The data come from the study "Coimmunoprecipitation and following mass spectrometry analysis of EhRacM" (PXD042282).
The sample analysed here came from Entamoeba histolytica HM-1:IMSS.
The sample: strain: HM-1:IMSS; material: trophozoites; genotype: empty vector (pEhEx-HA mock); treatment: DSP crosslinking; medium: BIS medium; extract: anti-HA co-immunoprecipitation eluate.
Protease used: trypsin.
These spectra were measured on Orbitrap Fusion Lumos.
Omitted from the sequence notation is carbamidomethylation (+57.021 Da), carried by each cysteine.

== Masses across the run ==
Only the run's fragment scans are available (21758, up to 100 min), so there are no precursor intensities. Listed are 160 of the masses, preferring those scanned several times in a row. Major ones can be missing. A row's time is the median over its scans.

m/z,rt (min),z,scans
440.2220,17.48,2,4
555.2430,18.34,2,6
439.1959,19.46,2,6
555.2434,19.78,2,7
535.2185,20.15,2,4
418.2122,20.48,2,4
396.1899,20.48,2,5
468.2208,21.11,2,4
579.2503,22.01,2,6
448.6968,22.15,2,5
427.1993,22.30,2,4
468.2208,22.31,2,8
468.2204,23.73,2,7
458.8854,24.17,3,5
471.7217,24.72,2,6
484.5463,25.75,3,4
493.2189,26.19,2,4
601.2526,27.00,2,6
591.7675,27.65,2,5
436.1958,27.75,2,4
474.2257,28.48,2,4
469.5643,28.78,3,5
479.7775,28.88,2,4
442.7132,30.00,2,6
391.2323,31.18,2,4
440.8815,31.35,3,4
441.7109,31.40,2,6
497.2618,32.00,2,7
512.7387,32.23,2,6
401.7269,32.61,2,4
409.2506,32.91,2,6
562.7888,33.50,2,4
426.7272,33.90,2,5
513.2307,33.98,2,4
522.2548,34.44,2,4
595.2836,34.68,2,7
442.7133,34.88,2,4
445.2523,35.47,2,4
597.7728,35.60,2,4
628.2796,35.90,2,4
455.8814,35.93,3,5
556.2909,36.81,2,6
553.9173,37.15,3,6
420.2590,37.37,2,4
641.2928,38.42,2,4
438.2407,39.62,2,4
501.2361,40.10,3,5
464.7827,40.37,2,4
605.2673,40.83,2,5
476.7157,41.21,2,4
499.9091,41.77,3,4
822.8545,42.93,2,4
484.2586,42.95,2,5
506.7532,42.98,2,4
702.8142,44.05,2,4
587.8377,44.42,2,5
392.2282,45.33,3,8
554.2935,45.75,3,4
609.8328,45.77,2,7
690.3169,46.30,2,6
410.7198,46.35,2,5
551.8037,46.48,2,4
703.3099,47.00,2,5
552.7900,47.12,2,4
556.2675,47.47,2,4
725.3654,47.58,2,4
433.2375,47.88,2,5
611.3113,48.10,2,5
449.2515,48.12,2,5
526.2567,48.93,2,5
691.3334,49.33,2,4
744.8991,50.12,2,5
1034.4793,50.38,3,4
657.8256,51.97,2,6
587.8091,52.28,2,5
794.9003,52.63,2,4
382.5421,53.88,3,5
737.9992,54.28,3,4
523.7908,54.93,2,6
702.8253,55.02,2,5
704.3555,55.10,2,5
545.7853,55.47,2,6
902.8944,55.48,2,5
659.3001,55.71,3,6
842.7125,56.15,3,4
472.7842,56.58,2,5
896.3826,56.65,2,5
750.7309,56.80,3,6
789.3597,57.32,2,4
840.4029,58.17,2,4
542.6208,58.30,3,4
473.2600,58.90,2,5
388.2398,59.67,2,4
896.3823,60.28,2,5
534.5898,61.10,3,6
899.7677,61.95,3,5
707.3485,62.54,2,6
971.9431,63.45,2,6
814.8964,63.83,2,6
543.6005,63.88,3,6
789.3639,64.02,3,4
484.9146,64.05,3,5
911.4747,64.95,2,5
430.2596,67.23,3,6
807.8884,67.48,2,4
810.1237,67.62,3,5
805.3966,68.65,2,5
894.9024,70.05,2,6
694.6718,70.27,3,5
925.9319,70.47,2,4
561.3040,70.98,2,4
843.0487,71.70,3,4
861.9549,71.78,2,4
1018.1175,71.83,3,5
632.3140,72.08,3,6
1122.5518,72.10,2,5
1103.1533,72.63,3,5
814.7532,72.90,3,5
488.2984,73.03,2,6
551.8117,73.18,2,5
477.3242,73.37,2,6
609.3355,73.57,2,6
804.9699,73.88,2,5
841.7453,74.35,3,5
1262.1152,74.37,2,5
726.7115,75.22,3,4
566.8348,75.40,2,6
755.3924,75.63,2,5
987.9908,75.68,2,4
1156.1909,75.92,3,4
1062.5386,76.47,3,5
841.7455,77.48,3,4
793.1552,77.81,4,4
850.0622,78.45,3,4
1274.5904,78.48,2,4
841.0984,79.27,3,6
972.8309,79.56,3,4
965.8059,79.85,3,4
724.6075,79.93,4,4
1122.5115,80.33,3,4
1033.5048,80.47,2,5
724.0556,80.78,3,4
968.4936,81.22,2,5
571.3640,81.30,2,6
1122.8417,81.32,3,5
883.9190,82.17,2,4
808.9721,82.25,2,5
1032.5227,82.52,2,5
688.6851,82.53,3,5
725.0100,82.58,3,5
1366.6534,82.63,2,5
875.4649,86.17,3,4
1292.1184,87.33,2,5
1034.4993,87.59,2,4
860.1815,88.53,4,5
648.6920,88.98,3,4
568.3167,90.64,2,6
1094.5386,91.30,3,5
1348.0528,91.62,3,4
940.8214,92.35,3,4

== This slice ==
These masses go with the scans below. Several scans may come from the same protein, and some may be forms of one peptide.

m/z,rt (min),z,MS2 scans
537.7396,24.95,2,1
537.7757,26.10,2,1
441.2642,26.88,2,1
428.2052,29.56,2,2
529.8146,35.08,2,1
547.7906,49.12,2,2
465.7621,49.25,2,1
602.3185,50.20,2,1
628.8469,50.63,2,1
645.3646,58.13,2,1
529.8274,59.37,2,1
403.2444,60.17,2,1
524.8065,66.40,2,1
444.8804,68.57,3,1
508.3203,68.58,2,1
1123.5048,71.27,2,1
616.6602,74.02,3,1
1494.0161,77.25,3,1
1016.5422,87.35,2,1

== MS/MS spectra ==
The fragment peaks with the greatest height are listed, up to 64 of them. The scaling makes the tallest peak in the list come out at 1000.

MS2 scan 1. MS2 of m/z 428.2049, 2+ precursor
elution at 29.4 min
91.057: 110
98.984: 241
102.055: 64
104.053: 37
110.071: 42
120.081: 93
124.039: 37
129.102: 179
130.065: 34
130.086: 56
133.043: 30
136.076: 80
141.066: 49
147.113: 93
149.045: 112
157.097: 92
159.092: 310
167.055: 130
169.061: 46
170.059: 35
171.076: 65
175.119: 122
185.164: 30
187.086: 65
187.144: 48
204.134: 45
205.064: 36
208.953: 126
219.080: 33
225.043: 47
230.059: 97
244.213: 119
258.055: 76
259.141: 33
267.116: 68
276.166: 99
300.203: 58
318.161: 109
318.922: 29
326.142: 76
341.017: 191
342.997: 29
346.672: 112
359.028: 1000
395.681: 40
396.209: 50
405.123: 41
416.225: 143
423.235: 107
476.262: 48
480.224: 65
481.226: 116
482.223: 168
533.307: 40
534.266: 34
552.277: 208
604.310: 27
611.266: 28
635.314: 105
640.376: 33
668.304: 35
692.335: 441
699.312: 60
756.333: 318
Candidate peptides:
* VGM(+15.99)EFTR, 99%
Protein: Sulfotransferase (EHI_166030, C4MA42)
Annotation:
- y6-CH4SO+, 692.335
- y6+, 756.333
- y4+, 552.277
- a2+, 129.102
- y1+, 175.119
- y3+, 423.235
- y5-CH4SO+, 635.314
- y2+, 276.166
- immonium F, 120.081
- b2+, 157.097
- immonium E, 102.055
- y5+, 699.312
- precursor-CH4SO++, 396.209
- immonium M, 104.053
- y4-H2O+, 534.266
- y2-NH3+, 259.141

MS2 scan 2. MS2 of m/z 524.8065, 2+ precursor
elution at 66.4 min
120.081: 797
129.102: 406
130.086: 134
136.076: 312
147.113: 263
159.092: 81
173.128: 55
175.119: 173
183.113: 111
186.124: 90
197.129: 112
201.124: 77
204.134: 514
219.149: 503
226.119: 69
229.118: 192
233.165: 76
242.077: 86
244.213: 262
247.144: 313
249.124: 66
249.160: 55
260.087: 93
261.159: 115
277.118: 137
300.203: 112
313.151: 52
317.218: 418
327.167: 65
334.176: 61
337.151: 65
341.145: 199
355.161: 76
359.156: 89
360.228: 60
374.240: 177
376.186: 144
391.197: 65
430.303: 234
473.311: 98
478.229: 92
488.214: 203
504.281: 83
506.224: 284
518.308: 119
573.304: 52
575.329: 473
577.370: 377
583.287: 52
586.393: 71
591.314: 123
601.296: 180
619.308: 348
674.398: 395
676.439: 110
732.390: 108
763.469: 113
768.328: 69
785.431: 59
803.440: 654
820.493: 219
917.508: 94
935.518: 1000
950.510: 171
Candidate peptides:
* LN(+0.98)GSVFIIGK, 99%
Protein: 40S ribosomal protein S7 (EHI_140540, B1N3K9)
Annotation:
- y9+, 935.518
- immonium F, 120.081
- y2+, 204.134
- int(VF-CO), 219.149
- y3+, 317.218
- y1-H2O+, 129.102
- y5+, 577.370
- b6+, 619.308
- int(VF), 247.144
- y1+, 147.113
- y4+, 430.303
- y8+, 820.493
- b2+, 229.118
- b6-H2O+, 601.296
- y1-NH3+, 130.086
- a6+, 591.314
- int(FI), 261.159
- y7+, 763.469
- y6+, 676.439
- b7+, 732.390
- int(VFII), 473.311
- y9-H2O+, 917.508
- int(N(+0.98)GS), 260.087
- y2-H2O+, 186.124
- int(N(+0.98)GSV), 359.156
- int(N(+0.98)GS-H2O), 242.077
- a2+, 201.124
- int(FI-CO), 233.165
- b4-H2O+, 355.161
- int(GSVF), 391.197
- int(SVF), 334.176
- int(VFI), 360.228

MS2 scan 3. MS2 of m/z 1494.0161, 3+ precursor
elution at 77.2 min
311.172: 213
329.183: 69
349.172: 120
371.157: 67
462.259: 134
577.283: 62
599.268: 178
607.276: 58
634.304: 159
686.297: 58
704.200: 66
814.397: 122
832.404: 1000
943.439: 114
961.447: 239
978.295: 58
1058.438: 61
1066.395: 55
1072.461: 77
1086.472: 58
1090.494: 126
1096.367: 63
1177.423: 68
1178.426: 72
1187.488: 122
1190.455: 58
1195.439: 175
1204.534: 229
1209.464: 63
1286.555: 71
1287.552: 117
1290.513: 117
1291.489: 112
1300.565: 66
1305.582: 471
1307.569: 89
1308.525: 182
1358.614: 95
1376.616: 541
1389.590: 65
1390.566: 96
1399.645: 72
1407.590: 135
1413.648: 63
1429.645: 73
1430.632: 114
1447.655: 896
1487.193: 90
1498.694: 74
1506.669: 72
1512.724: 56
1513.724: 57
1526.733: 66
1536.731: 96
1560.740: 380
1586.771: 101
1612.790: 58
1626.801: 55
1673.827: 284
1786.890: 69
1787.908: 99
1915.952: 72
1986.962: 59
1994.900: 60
Candidate peptides:
* VTQYDDDDNELVVEENNEKNEAEILIAATNEEPTGDIDSK isolated at M+1, 95%
Protein: Wntless-like transmembrane domain-containing protein (EHI_139040, C4M4J4)
Annotation:
- y8+, 832.404
- y14+, 1447.655
- y13+, 1376.616
- y12+, 1305.582
- y15+, 1560.740
- y16+, 1673.827
- y9+, 961.447
- y11+, 1204.534
- b3-H2O+, 311.172
- b11+, 1308.525
- int(PTGDID), 599.268
- b10+, 1195.439
- y6+, 634.304
- b12+, 1407.590
- y4+, 462.259
- y10+, 1090.494
- y8-H2O+, 814.397
- y3+, 349.172
- b11-H2O+, 1290.513
- y9-H2O+, 943.439
- y14-NH3+, 1430.632
- b11-NH3+, 1291.489
- y28++, 1536.731
- b12-NH3+, 1390.566
- y13-H2O+, 1358.614
- y27++, 1487.193
- y14-H2O+, 1429.645
- y18+, 1915.952
- b10-H2O+ M+1, 1178.426
- b13+, 1506.669
- b3+, 329.183
- b10-H2O+, 1177.423
- int(PTGD), 371.157
- b12-H2O+, 1389.590
- y5+, 577.283
- b5+, 607.276
- b9+, 1066.395

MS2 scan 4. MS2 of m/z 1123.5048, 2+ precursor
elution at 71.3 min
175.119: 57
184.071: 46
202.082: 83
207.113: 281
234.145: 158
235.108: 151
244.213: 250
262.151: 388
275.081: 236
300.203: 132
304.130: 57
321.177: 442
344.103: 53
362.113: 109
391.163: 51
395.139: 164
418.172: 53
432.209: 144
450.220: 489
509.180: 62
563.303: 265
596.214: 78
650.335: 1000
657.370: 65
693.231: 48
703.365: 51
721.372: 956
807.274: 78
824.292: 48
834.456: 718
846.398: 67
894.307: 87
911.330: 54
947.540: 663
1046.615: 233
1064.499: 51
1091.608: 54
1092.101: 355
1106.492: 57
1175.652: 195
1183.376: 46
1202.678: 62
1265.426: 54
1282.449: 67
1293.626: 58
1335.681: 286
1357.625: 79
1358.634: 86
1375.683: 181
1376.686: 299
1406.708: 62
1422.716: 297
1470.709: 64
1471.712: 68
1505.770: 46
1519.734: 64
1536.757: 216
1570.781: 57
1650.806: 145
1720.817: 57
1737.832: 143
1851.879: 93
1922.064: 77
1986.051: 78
Candidate peptides:
* SFCNSNNSCEVLLASIESSK, 99%
Protein: Wntless-like transmembrane domain-containing protein (EHI_139040, C4M4J4)
Annotation:
- y6+, 650.335
- y7+, 721.372
- y8+, 834.456
- y9+, 947.540
- y4+, 450.220
- y3+, 321.177
- y13+, 1422.716
- y12+, 1335.681
- a2+, 207.113
- y5+, 563.303
- int(CN), 275.081
- y10+, 1046.615
- y14+, 1536.757
- y11+, 1175.652
- b3+, 395.139
- y2+, 234.145
- b2+, 235.108
- y15+, 1650.806
- y4-H2O+, 432.209
- y16+, 1737.832
- int(CNS), 362.113
- y17+, 1851.879
- b8-NH3+, 894.307
- int(NS), 202.082
- b5+, 596.214
- b7-NH3+, 807.274
- b11-NH3+, 1282.449
- y14-NH3+, 1519.734
- b4+, 509.180
- y16-NH3+, 1720.817
- b8+, 911.330
- int(CNS-H2O), 344.103
- y7-H2O+, 703.365
- b6-NH3+, 693.231
- b7+, 824.292
- b10-NH3+, 1183.376
- int(NS-H2O), 184.071

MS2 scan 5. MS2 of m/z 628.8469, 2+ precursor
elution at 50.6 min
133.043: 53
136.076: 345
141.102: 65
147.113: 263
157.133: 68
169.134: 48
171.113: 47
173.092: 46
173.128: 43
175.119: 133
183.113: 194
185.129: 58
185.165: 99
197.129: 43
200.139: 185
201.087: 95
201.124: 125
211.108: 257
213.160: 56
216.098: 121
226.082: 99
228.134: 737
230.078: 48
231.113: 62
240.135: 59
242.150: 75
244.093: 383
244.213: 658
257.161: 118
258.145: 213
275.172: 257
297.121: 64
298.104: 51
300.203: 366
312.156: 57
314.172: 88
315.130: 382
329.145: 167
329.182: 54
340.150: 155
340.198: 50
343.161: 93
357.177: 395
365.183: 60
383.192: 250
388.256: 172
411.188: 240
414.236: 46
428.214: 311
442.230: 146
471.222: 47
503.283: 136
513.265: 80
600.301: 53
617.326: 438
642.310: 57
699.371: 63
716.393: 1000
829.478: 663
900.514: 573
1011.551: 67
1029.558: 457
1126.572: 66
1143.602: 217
Candidate peptides:
* INEAIVNDIQK, 99%
Protein: Sulfotransferase (EHI_166030, C4MA42)
Annotation:
- y6+, 716.393
- b2+, 228.134
- y7+, 829.478
- y8+, 900.514
- y9+, 1029.558
- y5+, 617.326
- b3+, 357.177
- int(NE), 244.093
- int(NEA), 315.130
- b4+, 428.214
- y1+, 147.113
- y2+, 275.172
- b2-NH3+, 211.108
- b4-NH3+, 411.188
- y10+, 1143.602
- y2-NH3+, 258.145
- a2+, 200.139
- y3+, 388.256
- int(VND), 329.145
- b3-NH3+, 340.150
- int(IVND), 442.230
- y4+, 503.283
- int(NE-CO), 216.098
- y2-H2O+, 257.161
- int(NE-H2O), 226.082
- int(IV-CO), 185.165
- int(EA), 201.087
- int(NDI), 343.161
- int(EAI), 314.172
- int(IQ), 242.150
- int(AI-CO), 157.133
- y9-H2O+, 1011.551
- y10-NH3+, 1126.572
- int(NEA-H2O), 297.121
- y6-NH3+, 699.371
- int(AI), 185.129
- int(IV), 213.160
- a3+, 329.182
- y5-NH3+, 600.301
- int(ND), 230.078
- int(NDIQ), 471.222
- int(EA-CO), 173.092

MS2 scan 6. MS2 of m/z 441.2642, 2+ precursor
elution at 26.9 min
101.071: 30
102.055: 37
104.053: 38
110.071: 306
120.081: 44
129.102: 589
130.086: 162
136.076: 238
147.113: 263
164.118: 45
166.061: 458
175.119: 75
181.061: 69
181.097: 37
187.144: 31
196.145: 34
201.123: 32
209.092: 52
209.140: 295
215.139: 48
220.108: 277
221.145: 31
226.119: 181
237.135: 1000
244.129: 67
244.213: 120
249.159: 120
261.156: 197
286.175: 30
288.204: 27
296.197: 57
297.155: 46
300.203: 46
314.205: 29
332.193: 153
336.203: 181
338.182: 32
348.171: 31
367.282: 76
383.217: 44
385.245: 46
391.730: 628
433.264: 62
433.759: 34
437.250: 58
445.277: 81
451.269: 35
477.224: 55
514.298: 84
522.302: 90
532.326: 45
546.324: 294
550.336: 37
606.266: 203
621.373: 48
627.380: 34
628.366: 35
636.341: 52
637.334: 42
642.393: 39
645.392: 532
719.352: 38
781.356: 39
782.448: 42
Candidate peptides:
* VHVTLANK, 99%
Protein: 40S ribosomal protein S7 (EHI_140540, B1N3K9)
Annotation:
- b2+, 237.135
- y7++, 391.730
- y1-H2O+, 129.102
- y6+, 645.392
- immonium H, 110.071
- a2+, 209.140
- y5+, 546.324
- y1+, 147.113
- y2+, 261.156
- b3+, 336.203
- y1-NH3+, 130.086
- y3+, 332.193
- y4+, 445.277
- y2-NH3+, 244.129
- b4+, 437.250
- int(VTL-H2O), 296.197
- int(TL), 215.139
- b6+, 621.373
- int(VTLA), 385.245
- b5-H2O+, 532.326
- y7-NH3++, 383.217
- y7+, 782.448
- b5+, 550.336
- int(HVTL), 451.269
- y6-NH3+, 628.366
- y6-H2O+, 627.380
- int(HVT), 338.182
- int(VT), 201.123
- int(TL-CO), 187.144
- int(TLA), 286.175
- int(VTL), 314.205

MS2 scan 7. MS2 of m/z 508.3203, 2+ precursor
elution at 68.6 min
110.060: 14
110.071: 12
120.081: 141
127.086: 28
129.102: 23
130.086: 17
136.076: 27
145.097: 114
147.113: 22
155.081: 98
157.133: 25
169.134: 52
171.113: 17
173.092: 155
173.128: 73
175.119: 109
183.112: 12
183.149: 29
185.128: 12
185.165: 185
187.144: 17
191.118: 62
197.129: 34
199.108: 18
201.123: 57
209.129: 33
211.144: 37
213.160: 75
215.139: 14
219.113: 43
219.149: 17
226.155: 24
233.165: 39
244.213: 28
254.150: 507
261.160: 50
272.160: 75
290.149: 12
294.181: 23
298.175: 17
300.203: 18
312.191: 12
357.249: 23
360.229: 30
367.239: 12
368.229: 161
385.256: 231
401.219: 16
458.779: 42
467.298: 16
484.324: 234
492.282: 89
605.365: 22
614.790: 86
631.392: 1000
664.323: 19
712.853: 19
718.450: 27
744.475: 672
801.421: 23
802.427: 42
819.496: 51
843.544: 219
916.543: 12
Candidate peptides:
* ATVIFVPLR, 99%
Protein: 40S ribosomal protein S7 (EHI_140540, B1N3K9)
Annotation:
- y6+, 744.475
- b3-H2O+, 254.150
- y4+, 484.324
- y3+, 385.256
- y7+, 843.544
- int(VI-CO), 185.165
- y3-NH3+, 368.229
- b2+, 173.092
- immonium F, 120.081
- a2+, 145.097
- y1+, 175.119
- b2-H2O+, 155.081
- int(VI), 213.160
- b3+, 272.160
- int(TV-CO), 173.128
- int(TV), 201.123
- int(VP-CO), 169.134
- int(IF), 261.160
- int(IF-CO), 233.165
- int(PL), 211.144
- int(VP), 197.129
- int(VIF), 360.229
- int(PL-CO), 183.149
- y4-NH3+, 467.298
- int(TV-H2O), 183.112

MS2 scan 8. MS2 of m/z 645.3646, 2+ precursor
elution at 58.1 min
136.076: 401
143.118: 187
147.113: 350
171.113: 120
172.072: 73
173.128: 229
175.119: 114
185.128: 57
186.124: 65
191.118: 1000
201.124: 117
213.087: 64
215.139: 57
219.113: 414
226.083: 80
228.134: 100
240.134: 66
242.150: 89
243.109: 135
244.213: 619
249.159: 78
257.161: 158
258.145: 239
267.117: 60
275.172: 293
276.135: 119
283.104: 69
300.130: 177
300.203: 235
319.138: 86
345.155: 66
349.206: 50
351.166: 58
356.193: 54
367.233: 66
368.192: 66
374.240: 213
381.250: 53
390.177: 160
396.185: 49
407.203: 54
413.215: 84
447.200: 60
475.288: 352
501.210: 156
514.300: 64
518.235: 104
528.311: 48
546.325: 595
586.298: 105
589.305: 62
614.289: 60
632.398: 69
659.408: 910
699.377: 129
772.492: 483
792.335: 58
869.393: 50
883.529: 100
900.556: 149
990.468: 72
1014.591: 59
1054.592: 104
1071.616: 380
Candidate peptides:
* AFGNQIIATVQK, 99%
Protein: Sulfotransferase (EHI_166030, C4MA42)
Annotation:
- a2+, 191.118
- y6+, 659.408
- y5+, 546.325
- y7+, 772.492
- b2+, 219.113
- y10+, 1071.616
- y4+, 475.288
- y1+, 147.113
- y2+, 275.172
- y2-NH3+, 258.145
- int(TV-CO), 173.128
- y3+, 374.240
- int(GNQ), 300.130
- b4+, 390.177
- y2-H2O+, 257.161
- b5-NH3+, 501.210
- y8+, 900.556
- int(NQ), 243.109
- b3+, 276.135
- int(TV), 201.124
- y10-NH3+, 1054.592
- b5+, 518.235
- int(VQ), 228.134
- y8-NH3+, 883.529
- int(QI), 242.150
- int(FGN), 319.138
- int(GNQI), 413.215
- int(GN), 172.072
- b6-NH3+, 614.289
- int(FGNQ), 447.200
- y9+, 1014.591
- int(IA), 185.128
- int(NQI), 356.193
- y5-H2O+, 528.311

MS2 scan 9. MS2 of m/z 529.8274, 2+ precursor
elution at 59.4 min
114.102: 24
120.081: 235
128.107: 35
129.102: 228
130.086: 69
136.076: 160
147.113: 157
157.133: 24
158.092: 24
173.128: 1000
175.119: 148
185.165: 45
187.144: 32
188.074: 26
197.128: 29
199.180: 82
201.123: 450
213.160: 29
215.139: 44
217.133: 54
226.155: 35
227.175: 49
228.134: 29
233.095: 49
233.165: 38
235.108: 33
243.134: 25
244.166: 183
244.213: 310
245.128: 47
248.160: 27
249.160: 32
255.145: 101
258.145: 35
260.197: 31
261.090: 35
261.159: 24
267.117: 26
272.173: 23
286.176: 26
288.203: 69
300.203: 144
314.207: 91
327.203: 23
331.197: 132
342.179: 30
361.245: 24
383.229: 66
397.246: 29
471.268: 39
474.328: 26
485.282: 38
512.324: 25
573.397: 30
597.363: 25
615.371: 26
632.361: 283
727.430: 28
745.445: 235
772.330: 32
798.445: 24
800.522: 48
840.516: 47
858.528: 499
Candidate peptides:
* TVLLTSLSPK, 99%
Protein: Wntless-like transmembrane domain-containing protein (EHI_139040, C4M4J4)
Annotation:
- a2+, 173.128
- y8+, 858.528
- b2+, 201.123
- y6+, 632.361
- y7+, 745.445
- y1-H2O+, 129.102
- y2+, 244.166
- y1+, 147.113
- y3+, 331.197
- b3+, 314.207
- int(LL-CO), 199.180
- y1-NH3+, 130.086
- int(LL), 227.175
- y8-H2O+, 840.516
- int(VL-CO), 185.165
- int(LT), 215.139
- y2-H2O+, 226.155
- int(LT-CO), 187.144
- int(VL), 213.160
- int(LT-H2O), 197.128
- y7-H2O+, 727.430
- b6+, 615.371
- b6-H2O+, 597.363

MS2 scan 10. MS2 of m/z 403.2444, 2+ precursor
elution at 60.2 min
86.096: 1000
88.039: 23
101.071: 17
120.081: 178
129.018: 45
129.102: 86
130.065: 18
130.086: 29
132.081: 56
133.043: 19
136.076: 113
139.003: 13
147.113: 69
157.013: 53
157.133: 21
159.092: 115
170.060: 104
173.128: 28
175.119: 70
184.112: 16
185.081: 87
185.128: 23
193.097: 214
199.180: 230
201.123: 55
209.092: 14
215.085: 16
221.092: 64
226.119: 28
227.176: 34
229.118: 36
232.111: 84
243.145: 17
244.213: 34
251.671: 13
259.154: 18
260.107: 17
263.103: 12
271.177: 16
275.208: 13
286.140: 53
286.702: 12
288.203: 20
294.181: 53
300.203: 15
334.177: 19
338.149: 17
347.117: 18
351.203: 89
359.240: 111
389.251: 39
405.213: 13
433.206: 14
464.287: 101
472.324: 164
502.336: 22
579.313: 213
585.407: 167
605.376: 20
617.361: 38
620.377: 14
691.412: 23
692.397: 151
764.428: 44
Candidate peptides:
* IIDIGFK, 99%
Protein: Sulfotransferase (EHI_166030, C4MA42)
Annotation:
- immonium L/I, 86.096
- a2+, 199.180
- y5+, 579.313
- immonium F, 120.081
- y6+, 692.397
- y4+, 464.287
- y3+, 351.203
- y1-H2O+, 129.102
- y1+, 147.113
- int(ID-CO), 201.123
- int(DIG), 286.140
- y2+, 294.181
- int(ID), 229.118
- b2+, 227.176
- y1-NH3+, 130.086
- immonium D, 88.039
- y3-NH3+, 334.177
- int(DIGF), 433.206
Probable second peptide in the scan: WCVFDINKK (3+, m/z 403.87): y2+ 275.208, b2+ 347.117, y3+ 389.251, y4+ 502.336, y5+ 617.361, y6+ 764.428

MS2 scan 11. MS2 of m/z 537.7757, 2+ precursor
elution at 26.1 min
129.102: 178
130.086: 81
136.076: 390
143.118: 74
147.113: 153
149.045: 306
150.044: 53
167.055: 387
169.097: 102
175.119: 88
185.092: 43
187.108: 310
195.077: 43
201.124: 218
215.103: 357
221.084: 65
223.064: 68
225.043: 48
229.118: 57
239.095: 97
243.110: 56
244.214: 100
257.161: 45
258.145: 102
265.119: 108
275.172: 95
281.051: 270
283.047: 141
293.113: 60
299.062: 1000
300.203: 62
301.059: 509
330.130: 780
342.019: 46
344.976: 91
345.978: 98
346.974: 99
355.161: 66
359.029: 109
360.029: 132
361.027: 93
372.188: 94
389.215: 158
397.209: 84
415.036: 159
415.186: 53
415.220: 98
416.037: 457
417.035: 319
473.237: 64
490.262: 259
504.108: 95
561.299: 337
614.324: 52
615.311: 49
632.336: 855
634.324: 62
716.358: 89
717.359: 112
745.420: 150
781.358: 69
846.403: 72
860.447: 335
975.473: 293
Candidate peptides:
* VDDIAATNQK, 99%
Protein: Wntless-like transmembrane domain-containing protein (EHI_139040, C4M4J4)
Annotation:
- y6+, 632.336
- b3+, 330.130
- b2+, 215.103
- y5+, 561.299
- y8+, 860.447
- a2+, 187.108
- y9+, 975.473
- y4+, 490.262
- y1-H2O+, 129.102
- y3+, 389.215
- y1+, 147.113
- y7+, 745.420
- y2-NH3+, 258.145
- y2+, 275.172
- y3-NH3+, 372.188
- y1-NH3+, 130.086
- y4-NH3+, 473.237
- y6-H2O+, 614.324
- y6-NH3+, 615.311
- y2-H2O+, 257.161

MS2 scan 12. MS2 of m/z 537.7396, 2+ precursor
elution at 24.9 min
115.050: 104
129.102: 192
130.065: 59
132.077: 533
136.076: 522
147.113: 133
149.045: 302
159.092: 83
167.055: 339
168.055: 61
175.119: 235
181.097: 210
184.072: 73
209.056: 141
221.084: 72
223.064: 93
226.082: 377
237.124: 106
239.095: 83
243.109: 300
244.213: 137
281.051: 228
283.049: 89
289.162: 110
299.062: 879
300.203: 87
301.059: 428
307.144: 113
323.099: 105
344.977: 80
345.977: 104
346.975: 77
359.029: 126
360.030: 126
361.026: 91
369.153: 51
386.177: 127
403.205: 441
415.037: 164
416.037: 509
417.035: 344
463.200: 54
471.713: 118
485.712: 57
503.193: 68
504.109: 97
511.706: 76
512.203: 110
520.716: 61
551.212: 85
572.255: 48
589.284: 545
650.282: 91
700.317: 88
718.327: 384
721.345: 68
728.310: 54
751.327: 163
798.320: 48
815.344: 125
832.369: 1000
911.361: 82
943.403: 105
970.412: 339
Candidate peptides:
* NQNEWNNR, 99%
Protein: Wntless-like transmembrane domain-containing protein (EHI_139040, C4M4J4)
Annotation:
- y6+, 832.369
- y4+, 589.284
- y3+, 403.205
- y5+, 718.327
- b2-NH3+, 226.082
- b2+, 243.109
- y1+, 175.119
- y3-NH3+, 386.177
- y6-NH3+, 815.344
- y7-H2O++, 471.713
- y2+, 289.162
- y7-NH3+, 943.403
- y5-H2O+, 700.317
- immonium W, 159.092
- y4-NH3+, 572.255

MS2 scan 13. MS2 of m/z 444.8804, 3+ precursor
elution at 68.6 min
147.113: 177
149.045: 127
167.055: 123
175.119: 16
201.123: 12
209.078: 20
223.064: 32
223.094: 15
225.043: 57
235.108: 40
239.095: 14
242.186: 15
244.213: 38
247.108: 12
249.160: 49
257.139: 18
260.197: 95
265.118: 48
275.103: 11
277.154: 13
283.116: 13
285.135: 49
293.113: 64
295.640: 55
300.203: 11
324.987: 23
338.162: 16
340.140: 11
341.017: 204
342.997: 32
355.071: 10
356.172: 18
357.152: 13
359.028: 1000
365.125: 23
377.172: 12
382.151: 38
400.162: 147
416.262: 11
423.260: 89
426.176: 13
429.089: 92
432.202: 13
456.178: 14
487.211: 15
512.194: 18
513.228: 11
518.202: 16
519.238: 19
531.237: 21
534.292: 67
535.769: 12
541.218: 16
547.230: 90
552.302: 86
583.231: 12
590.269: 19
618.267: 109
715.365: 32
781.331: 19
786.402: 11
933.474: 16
Candidate peptides:
* DFHFAYEYLK, 99%
Protein: Sulfotransferase (EHI_166030, C4MA42)
Annotation:
- y1+, 147.113
- b3+, 400.162
- b5+, 618.267
- y2+, 260.197
- b4+, 547.230
- y3+, 423.260
- y4+, 552.302
- y4-H2O+, 534.292
- a2+, 235.108
- b3-H2O+, 382.151
- y5+, 715.365
- b6+, 781.331
- a4+, 519.238
- a5+, 590.269
- int(HFA), 356.172
- y7+, 933.474
- y2-H2O+, 242.186
- int(YEY), 456.178
- int(FHF), 432.202
- y8++, 535.769
- y6+, 786.402

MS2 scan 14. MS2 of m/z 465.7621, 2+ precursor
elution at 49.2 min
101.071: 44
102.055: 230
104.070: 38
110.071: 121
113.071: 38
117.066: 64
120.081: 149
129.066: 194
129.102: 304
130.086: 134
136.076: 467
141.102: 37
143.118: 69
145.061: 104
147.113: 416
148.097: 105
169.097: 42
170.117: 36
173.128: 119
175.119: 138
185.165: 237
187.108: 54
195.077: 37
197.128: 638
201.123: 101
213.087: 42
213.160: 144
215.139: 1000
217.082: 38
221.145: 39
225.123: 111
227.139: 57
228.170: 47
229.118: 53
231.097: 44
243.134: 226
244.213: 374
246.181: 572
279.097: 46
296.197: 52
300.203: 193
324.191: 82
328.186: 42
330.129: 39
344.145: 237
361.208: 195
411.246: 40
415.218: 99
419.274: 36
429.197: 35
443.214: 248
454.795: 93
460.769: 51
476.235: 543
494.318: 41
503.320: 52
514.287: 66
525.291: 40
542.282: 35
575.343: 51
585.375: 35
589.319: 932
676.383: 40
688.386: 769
Candidate peptides:
* EIVLDDVK, 99%
Protein: Wntless-like transmembrane domain-containing protein (EHI_139040, C4M4J4)
Annotation:
- a2+, 215.139
- y5+, 589.319
- y6+, 688.386
- y2+, 246.181
- y4+, 476.235
- y1+, 147.113
- y1-H2O+, 129.102
- int(VLDD), 443.214
- int(IV-CO), 185.165
- int(LDD), 344.145
- a1+, 102.055
- b2+, 243.134
- y3+, 361.208
- int(IV), 213.160
- y1-NH3+, 130.086
- b2-H2O+, 225.123
- int(LD-CO), 201.123
- b3-H2O+, 324.191
- int(LD), 229.118
- y2-H2O+, 228.170
- int(VLD), 328.186
- int(DDV), 330.129

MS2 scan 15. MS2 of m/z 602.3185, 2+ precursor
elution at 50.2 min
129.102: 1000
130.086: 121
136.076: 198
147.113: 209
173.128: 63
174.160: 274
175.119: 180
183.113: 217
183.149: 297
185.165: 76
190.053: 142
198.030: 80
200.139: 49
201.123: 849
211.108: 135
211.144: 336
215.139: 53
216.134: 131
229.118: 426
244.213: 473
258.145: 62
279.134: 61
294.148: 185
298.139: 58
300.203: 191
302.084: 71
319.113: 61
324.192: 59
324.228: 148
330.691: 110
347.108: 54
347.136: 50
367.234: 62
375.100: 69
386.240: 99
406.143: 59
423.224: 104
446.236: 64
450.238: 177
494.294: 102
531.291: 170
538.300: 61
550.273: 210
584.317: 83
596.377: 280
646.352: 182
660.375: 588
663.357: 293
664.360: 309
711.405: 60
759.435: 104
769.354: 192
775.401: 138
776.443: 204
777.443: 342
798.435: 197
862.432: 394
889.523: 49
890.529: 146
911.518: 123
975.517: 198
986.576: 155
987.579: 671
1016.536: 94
Candidate peptides:
* EVISDPIGVM(+15.99)K, 99%
Protein: Sulfotransferase (EHI_166030, C4MA42)
Annotation:
- y1-H2O+, 129.102
- a2+, 201.123
- y6+, 660.375
- b2+, 229.118
- y8+, 862.432
- y6-CH4SO+, 596.377
- y1+, 147.113
- y9+, 975.517
- y8-CH4SO+, 798.435
- y2+, 294.148
- y4+, 450.238
- y7+, 775.401
- b2-H2O+, 211.108
- y9-CH4SO+, 911.518
- y1-NH3+, 130.086
- y6++, 330.691
- y4-CH4SO+, 386.240
- int(PIGV), 367.234
- y7-CH4SO+, 711.405
- b3-H2O+, 324.192
Probable second peptide in the scan: SKPLIIGGNFR (2+, m/z 601.36): y1+ 175.119, b2+ 216.134, y5+ 550.273, y6+ 663.357, y7+ 776.443, y8+ 889.523, y9+ 986.576

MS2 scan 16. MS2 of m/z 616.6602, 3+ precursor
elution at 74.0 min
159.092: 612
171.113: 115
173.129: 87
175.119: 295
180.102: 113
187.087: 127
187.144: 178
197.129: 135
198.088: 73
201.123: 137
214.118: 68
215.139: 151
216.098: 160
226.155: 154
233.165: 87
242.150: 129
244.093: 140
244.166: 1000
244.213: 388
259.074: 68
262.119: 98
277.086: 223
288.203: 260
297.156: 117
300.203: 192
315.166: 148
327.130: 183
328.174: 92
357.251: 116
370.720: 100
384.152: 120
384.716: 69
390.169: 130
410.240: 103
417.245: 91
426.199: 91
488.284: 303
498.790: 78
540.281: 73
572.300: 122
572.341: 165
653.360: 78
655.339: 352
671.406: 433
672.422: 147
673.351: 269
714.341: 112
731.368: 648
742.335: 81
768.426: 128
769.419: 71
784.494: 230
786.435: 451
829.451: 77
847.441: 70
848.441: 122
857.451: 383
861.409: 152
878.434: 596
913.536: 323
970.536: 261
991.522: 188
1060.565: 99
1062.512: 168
Candidate peptides:
* KVDQSLWLFNEAEIR, 99%
Protein: Sulfotransferase (EHI_166030, C4MA42)
Annotation:
- y6+, 731.368
- immonium W, 159.092
- y7+, 878.434
- b7+, 857.451
- y4+, 488.284
- y1+, 175.119
- b8+, 970.536
- y2+, 288.203
- y8+, 991.522
- y7-NH3+, 861.409
- y6-NH3+, 714.341
- y3+, 417.245
- b6-H2O+, 653.360
- a7+, 829.451
- b5-H2O+, 540.281
Probable second peptide in the scan: KNETVTLM(+15.99)EIVNTLPK (3+, m/z 616.01): y2+ 244.166, y3+ 357.251, b5+ 572.300, y5+ 572.341, y6+ 671.406, b6+ 673.351, y7+ 784.494, b7+ 786.435, y8+ 913.536, y9+ 1060.565, b9+ 1062.512

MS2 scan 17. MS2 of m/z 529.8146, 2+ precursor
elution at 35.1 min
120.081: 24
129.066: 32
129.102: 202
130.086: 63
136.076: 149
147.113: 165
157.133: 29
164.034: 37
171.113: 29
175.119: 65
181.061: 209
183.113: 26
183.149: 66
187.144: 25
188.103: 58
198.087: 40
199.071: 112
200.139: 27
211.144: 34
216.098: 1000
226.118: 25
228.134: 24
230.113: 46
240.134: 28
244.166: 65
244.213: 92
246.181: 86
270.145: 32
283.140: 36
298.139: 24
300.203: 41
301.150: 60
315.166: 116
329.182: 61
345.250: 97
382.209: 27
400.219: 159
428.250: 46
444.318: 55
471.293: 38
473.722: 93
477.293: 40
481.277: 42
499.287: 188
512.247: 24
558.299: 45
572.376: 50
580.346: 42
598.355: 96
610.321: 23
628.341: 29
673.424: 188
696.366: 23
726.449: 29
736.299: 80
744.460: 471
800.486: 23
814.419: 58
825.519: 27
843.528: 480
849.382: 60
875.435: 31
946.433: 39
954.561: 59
Candidate peptides:
* SQVATQVVVK, 99%
Protein: 40S ribosomal protein S7 (EHI_140540, B1N3K9)
Annotation:
- b2+, 216.098
- y8+, 843.528
- y7+, 744.460
- y1-H2O+, 129.102
- y6+, 673.424
- y1+, 147.113
- int(QVAT), 400.219
- b3+, 315.166
- b2-NH3+, 199.071
- y3+, 345.250
- y2+, 246.181
- y1-NH3+, 130.086
- int(TQV), 329.182
- int(ATQ), 301.150
- y9-NH3+, 954.561
- a2+, 188.103
- y4+, 444.318
- y5+, 572.376
- int(TQ), 230.113
- int(TQVV), 428.250
- b2-H2O+, 198.087
- y9-H2O++, 477.293
- int(ATQ-H2O), 283.140
- y7-H2O+, 726.449
- int(VA), 171.113
- y8-H2O+, 825.519
- int(QV-CO), 200.139
- b3-NH3+, 298.139
- int(QV), 228.134
- b7-H2O+, 696.366

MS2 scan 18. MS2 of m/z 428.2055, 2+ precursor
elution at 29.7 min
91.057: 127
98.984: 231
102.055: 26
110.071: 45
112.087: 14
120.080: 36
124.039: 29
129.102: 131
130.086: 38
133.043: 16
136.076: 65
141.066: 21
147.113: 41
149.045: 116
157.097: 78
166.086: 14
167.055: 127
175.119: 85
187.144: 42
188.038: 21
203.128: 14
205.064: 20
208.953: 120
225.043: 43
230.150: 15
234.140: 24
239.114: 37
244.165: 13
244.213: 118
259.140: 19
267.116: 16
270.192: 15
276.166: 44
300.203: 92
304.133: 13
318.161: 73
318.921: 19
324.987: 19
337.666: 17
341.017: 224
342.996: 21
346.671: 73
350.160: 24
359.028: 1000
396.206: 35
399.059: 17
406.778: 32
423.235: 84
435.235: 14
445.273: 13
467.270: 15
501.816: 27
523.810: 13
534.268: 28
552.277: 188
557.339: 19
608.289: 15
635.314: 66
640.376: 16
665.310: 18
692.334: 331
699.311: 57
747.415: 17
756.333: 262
Same precursor as scan 1 and at about the same time. The peaks in common include scan 1's b2+, y1+, y2+, y3+, y4+, y5+ and y6+.
Candidate peptides:
* VGM(+15.99)EFTR, 99%
Protein: Sulfotransferase (EHI_166030, C4MA42)
Annotation:
- y6-CH4SO+, 692.334
- y6+, 756.333
- y4+, 552.277
- a2+, 129.102
- y1+, 175.119
- y3+, 423.235
- b2+, 157.097
- y5-CH4SO++, 318.161
- y5-CH4SO+, 635.314
- y5+, 699.311
- y2+, 276.166
- immonium F, 120.080
- precursor-CH4SO++, 396.206
- y4-H2O+, 534.268
- immonium E, 102.055
- y5++, 350.160
- y2-NH3+, 259.140
- immonium R-NH3, 112.087
- b3+, 304.133

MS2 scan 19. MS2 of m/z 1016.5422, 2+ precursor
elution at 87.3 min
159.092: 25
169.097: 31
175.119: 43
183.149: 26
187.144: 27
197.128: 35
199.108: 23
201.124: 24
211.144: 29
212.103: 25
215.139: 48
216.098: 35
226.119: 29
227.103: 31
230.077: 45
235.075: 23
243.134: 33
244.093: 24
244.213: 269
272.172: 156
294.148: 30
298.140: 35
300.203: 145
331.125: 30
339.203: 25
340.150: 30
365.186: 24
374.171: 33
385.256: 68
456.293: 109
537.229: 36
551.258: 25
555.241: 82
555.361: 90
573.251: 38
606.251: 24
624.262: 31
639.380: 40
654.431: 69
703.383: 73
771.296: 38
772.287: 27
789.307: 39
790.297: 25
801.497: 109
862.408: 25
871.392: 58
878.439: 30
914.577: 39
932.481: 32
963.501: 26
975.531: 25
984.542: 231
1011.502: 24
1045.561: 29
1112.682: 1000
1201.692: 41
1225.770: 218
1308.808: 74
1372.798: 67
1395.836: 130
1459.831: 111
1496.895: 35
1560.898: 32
Candidate peptides:
* ELDNTSM(+15.99)LPTLFVVALPR, 99%
Protein: Sulfotransferase (EHI_166030, C4MA42)
Annotation:
- y10+, 1112.682
- precursor-CH4SO++, 984.542
- y11+, 1225.770
- y2+, 272.172
- y13-CH4SO+, 1395.836
- y13+, 1459.831
- y4+, 456.293
- y7+, 801.497
- y5+, 555.361
- b5-H2O+, 555.241
- y12-CH4SO+, 1308.808
- y6+, 654.431
- y3+, 385.256
- y12+, 1372.798
- a2+, 215.139
- int(DN), 230.077
- y1+, 175.119
- b7-H2O+, 789.307
- y8+, 914.577
- b5+, 573.251
- int(NT), 216.098
- b2+, 243.134
- int(DNT), 331.125
- b3-H2O+, 340.150
- int(LP), 211.144
- int(LP-CO), 183.149
- b7-NH3+, 790.297
- int(PT), 199.108
- int(SM(+15.99)), 235.075

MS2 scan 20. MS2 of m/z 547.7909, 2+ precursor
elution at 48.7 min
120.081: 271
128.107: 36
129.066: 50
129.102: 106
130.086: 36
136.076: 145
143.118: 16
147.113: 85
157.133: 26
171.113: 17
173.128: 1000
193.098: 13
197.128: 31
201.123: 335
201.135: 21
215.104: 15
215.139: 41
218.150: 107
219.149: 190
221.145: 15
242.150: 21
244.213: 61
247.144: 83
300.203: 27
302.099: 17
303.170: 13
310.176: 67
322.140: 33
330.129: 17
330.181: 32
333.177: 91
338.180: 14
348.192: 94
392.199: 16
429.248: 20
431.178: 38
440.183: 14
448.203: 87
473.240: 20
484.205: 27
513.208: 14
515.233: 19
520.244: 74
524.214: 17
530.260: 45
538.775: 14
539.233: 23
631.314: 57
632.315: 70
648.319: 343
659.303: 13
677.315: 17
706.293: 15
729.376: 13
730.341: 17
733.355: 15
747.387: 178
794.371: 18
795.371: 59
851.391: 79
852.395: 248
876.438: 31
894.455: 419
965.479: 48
Candidate peptides:
* TVFVTVDDAK, 99%
Protein: 40S ribosomal protein S7 (EHI_140540, B1N3K9)
Annotation:
- a2+, 173.128
- y8+, 894.455
- y6+, 648.319
- b2+, 201.123
- immonium F, 120.081
- int(VF-CO), 219.149
- y7+, 747.387
- y2+, 218.150
- y1-H2O+, 129.102
- b3+, 348.192
- y3+, 333.177
- y4+, 448.203
- y1+, 147.113
- int(VF), 247.144
- y4-NH3+, 431.178
- y1-NH3+, 130.086
- b3-H2O+, 330.181
- y8-H2O+, 876.438
- b4-H2O+, 429.248
- int(VDD), 330.129
- int(DDA), 302.099
- int(VD), 215.104
- y7-H2O+, 729.376
Probable second peptide in the scan: GALGYTGYYK (2+, m/z 546.77): b2+ 129.066, b3+ 242.150, y2+ 310.176, y3+ 473.240, y4+ 530.260, y6+ 794.371, y7+ 851.391

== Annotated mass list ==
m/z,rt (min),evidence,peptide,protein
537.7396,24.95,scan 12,NQNEWNNR,Wntless-like transmembrane domain-containing protein (C4M4J4)
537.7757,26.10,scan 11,VDDIAATNQK,Wntless-like transmembrane domain-containing protein (C4M4J4)
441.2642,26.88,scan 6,VHVTLANK,40S ribosomal protein S7 (B1N3K9)
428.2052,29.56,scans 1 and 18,VGM(+15.99)EFTR,Sulfotransferase (C4MA42)
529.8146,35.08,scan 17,SQVATQVVVK,40S ribosomal protein S7 (B1N3K9)
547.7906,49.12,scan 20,TVFVTVDDAK,40S ribosomal protein S7 (B1N3K9)
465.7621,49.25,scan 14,EIVLDDVK,Wntless-like transmembrane domain-containing protein (C4M4J4)
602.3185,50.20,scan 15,EVISDPIGVM(+15.99)K,Sulfotransferase (C4MA42)
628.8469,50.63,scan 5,INEAIVNDIQK,Sulfotransferase (C4MA42)
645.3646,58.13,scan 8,AFGNQIIATVQK,Sulfotransferase (C4MA42)
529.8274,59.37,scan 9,TVLLTSLSPK,Wntless-like transmembrane domain-containing protein (C4M4J4)
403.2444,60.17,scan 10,IIDIGFK,Sulfotransferase (C4MA42)
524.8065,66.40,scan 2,LN(+0.98)GSVFIIGK,40S ribosomal protein S7 (B1N3K9)
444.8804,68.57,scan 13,DFHFAYEYLK,Sulfotransferase (C4MA42)
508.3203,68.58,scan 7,ATVIFVPLR,40S ribosomal protein S7 (B1N3K9)
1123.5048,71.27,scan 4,SFCNSNNSCEVLLASIESSK,Wntless-like transmembrane domain-containing protein (C4M4J4)
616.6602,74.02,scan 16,KVDQSLWLFNEAEIR,Sulfotransferase (C4MA42)
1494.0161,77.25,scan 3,VTQYDDDDNELVVEENNEKNEAEILIAATNEEPTGDIDSK isolated at M+1,Wntless-like transmembrane domain-containing protein (C4M4J4)
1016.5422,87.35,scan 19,ELDNTSM(+15.99)LPTLFVVALPR,Sulfotransferase (C4MA42)

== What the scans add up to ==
- Scans 1, 5, 8, 10, 13, 15, 16, 18 and 19: 8 peptides of Sulfotransferase (EHI_166030, C4MA42). These scans cover residues 114-131, 170-181, 232-241, 356-373, 379-385, 391-401 and 406-420 of its 441 residues.
- Scans 2, 6, 7, 17 and 20: 5 peptides of 40S ribosomal protein S7 (EHI_140540, B1N3K9). These scans cover residues 9-18, 58-66, 86-95, 141-148 and 155-164 of its 196 residues.
- Scans 3, 4, 9, 11, 12 and 14: 6 peptides of Wntless-like transmembrane domain-containing protein (EHI_139040, C4M4J4). These scans cover residues 9-18, 77-86, 139-158, 431-438 and 441-488 of its 492 residues.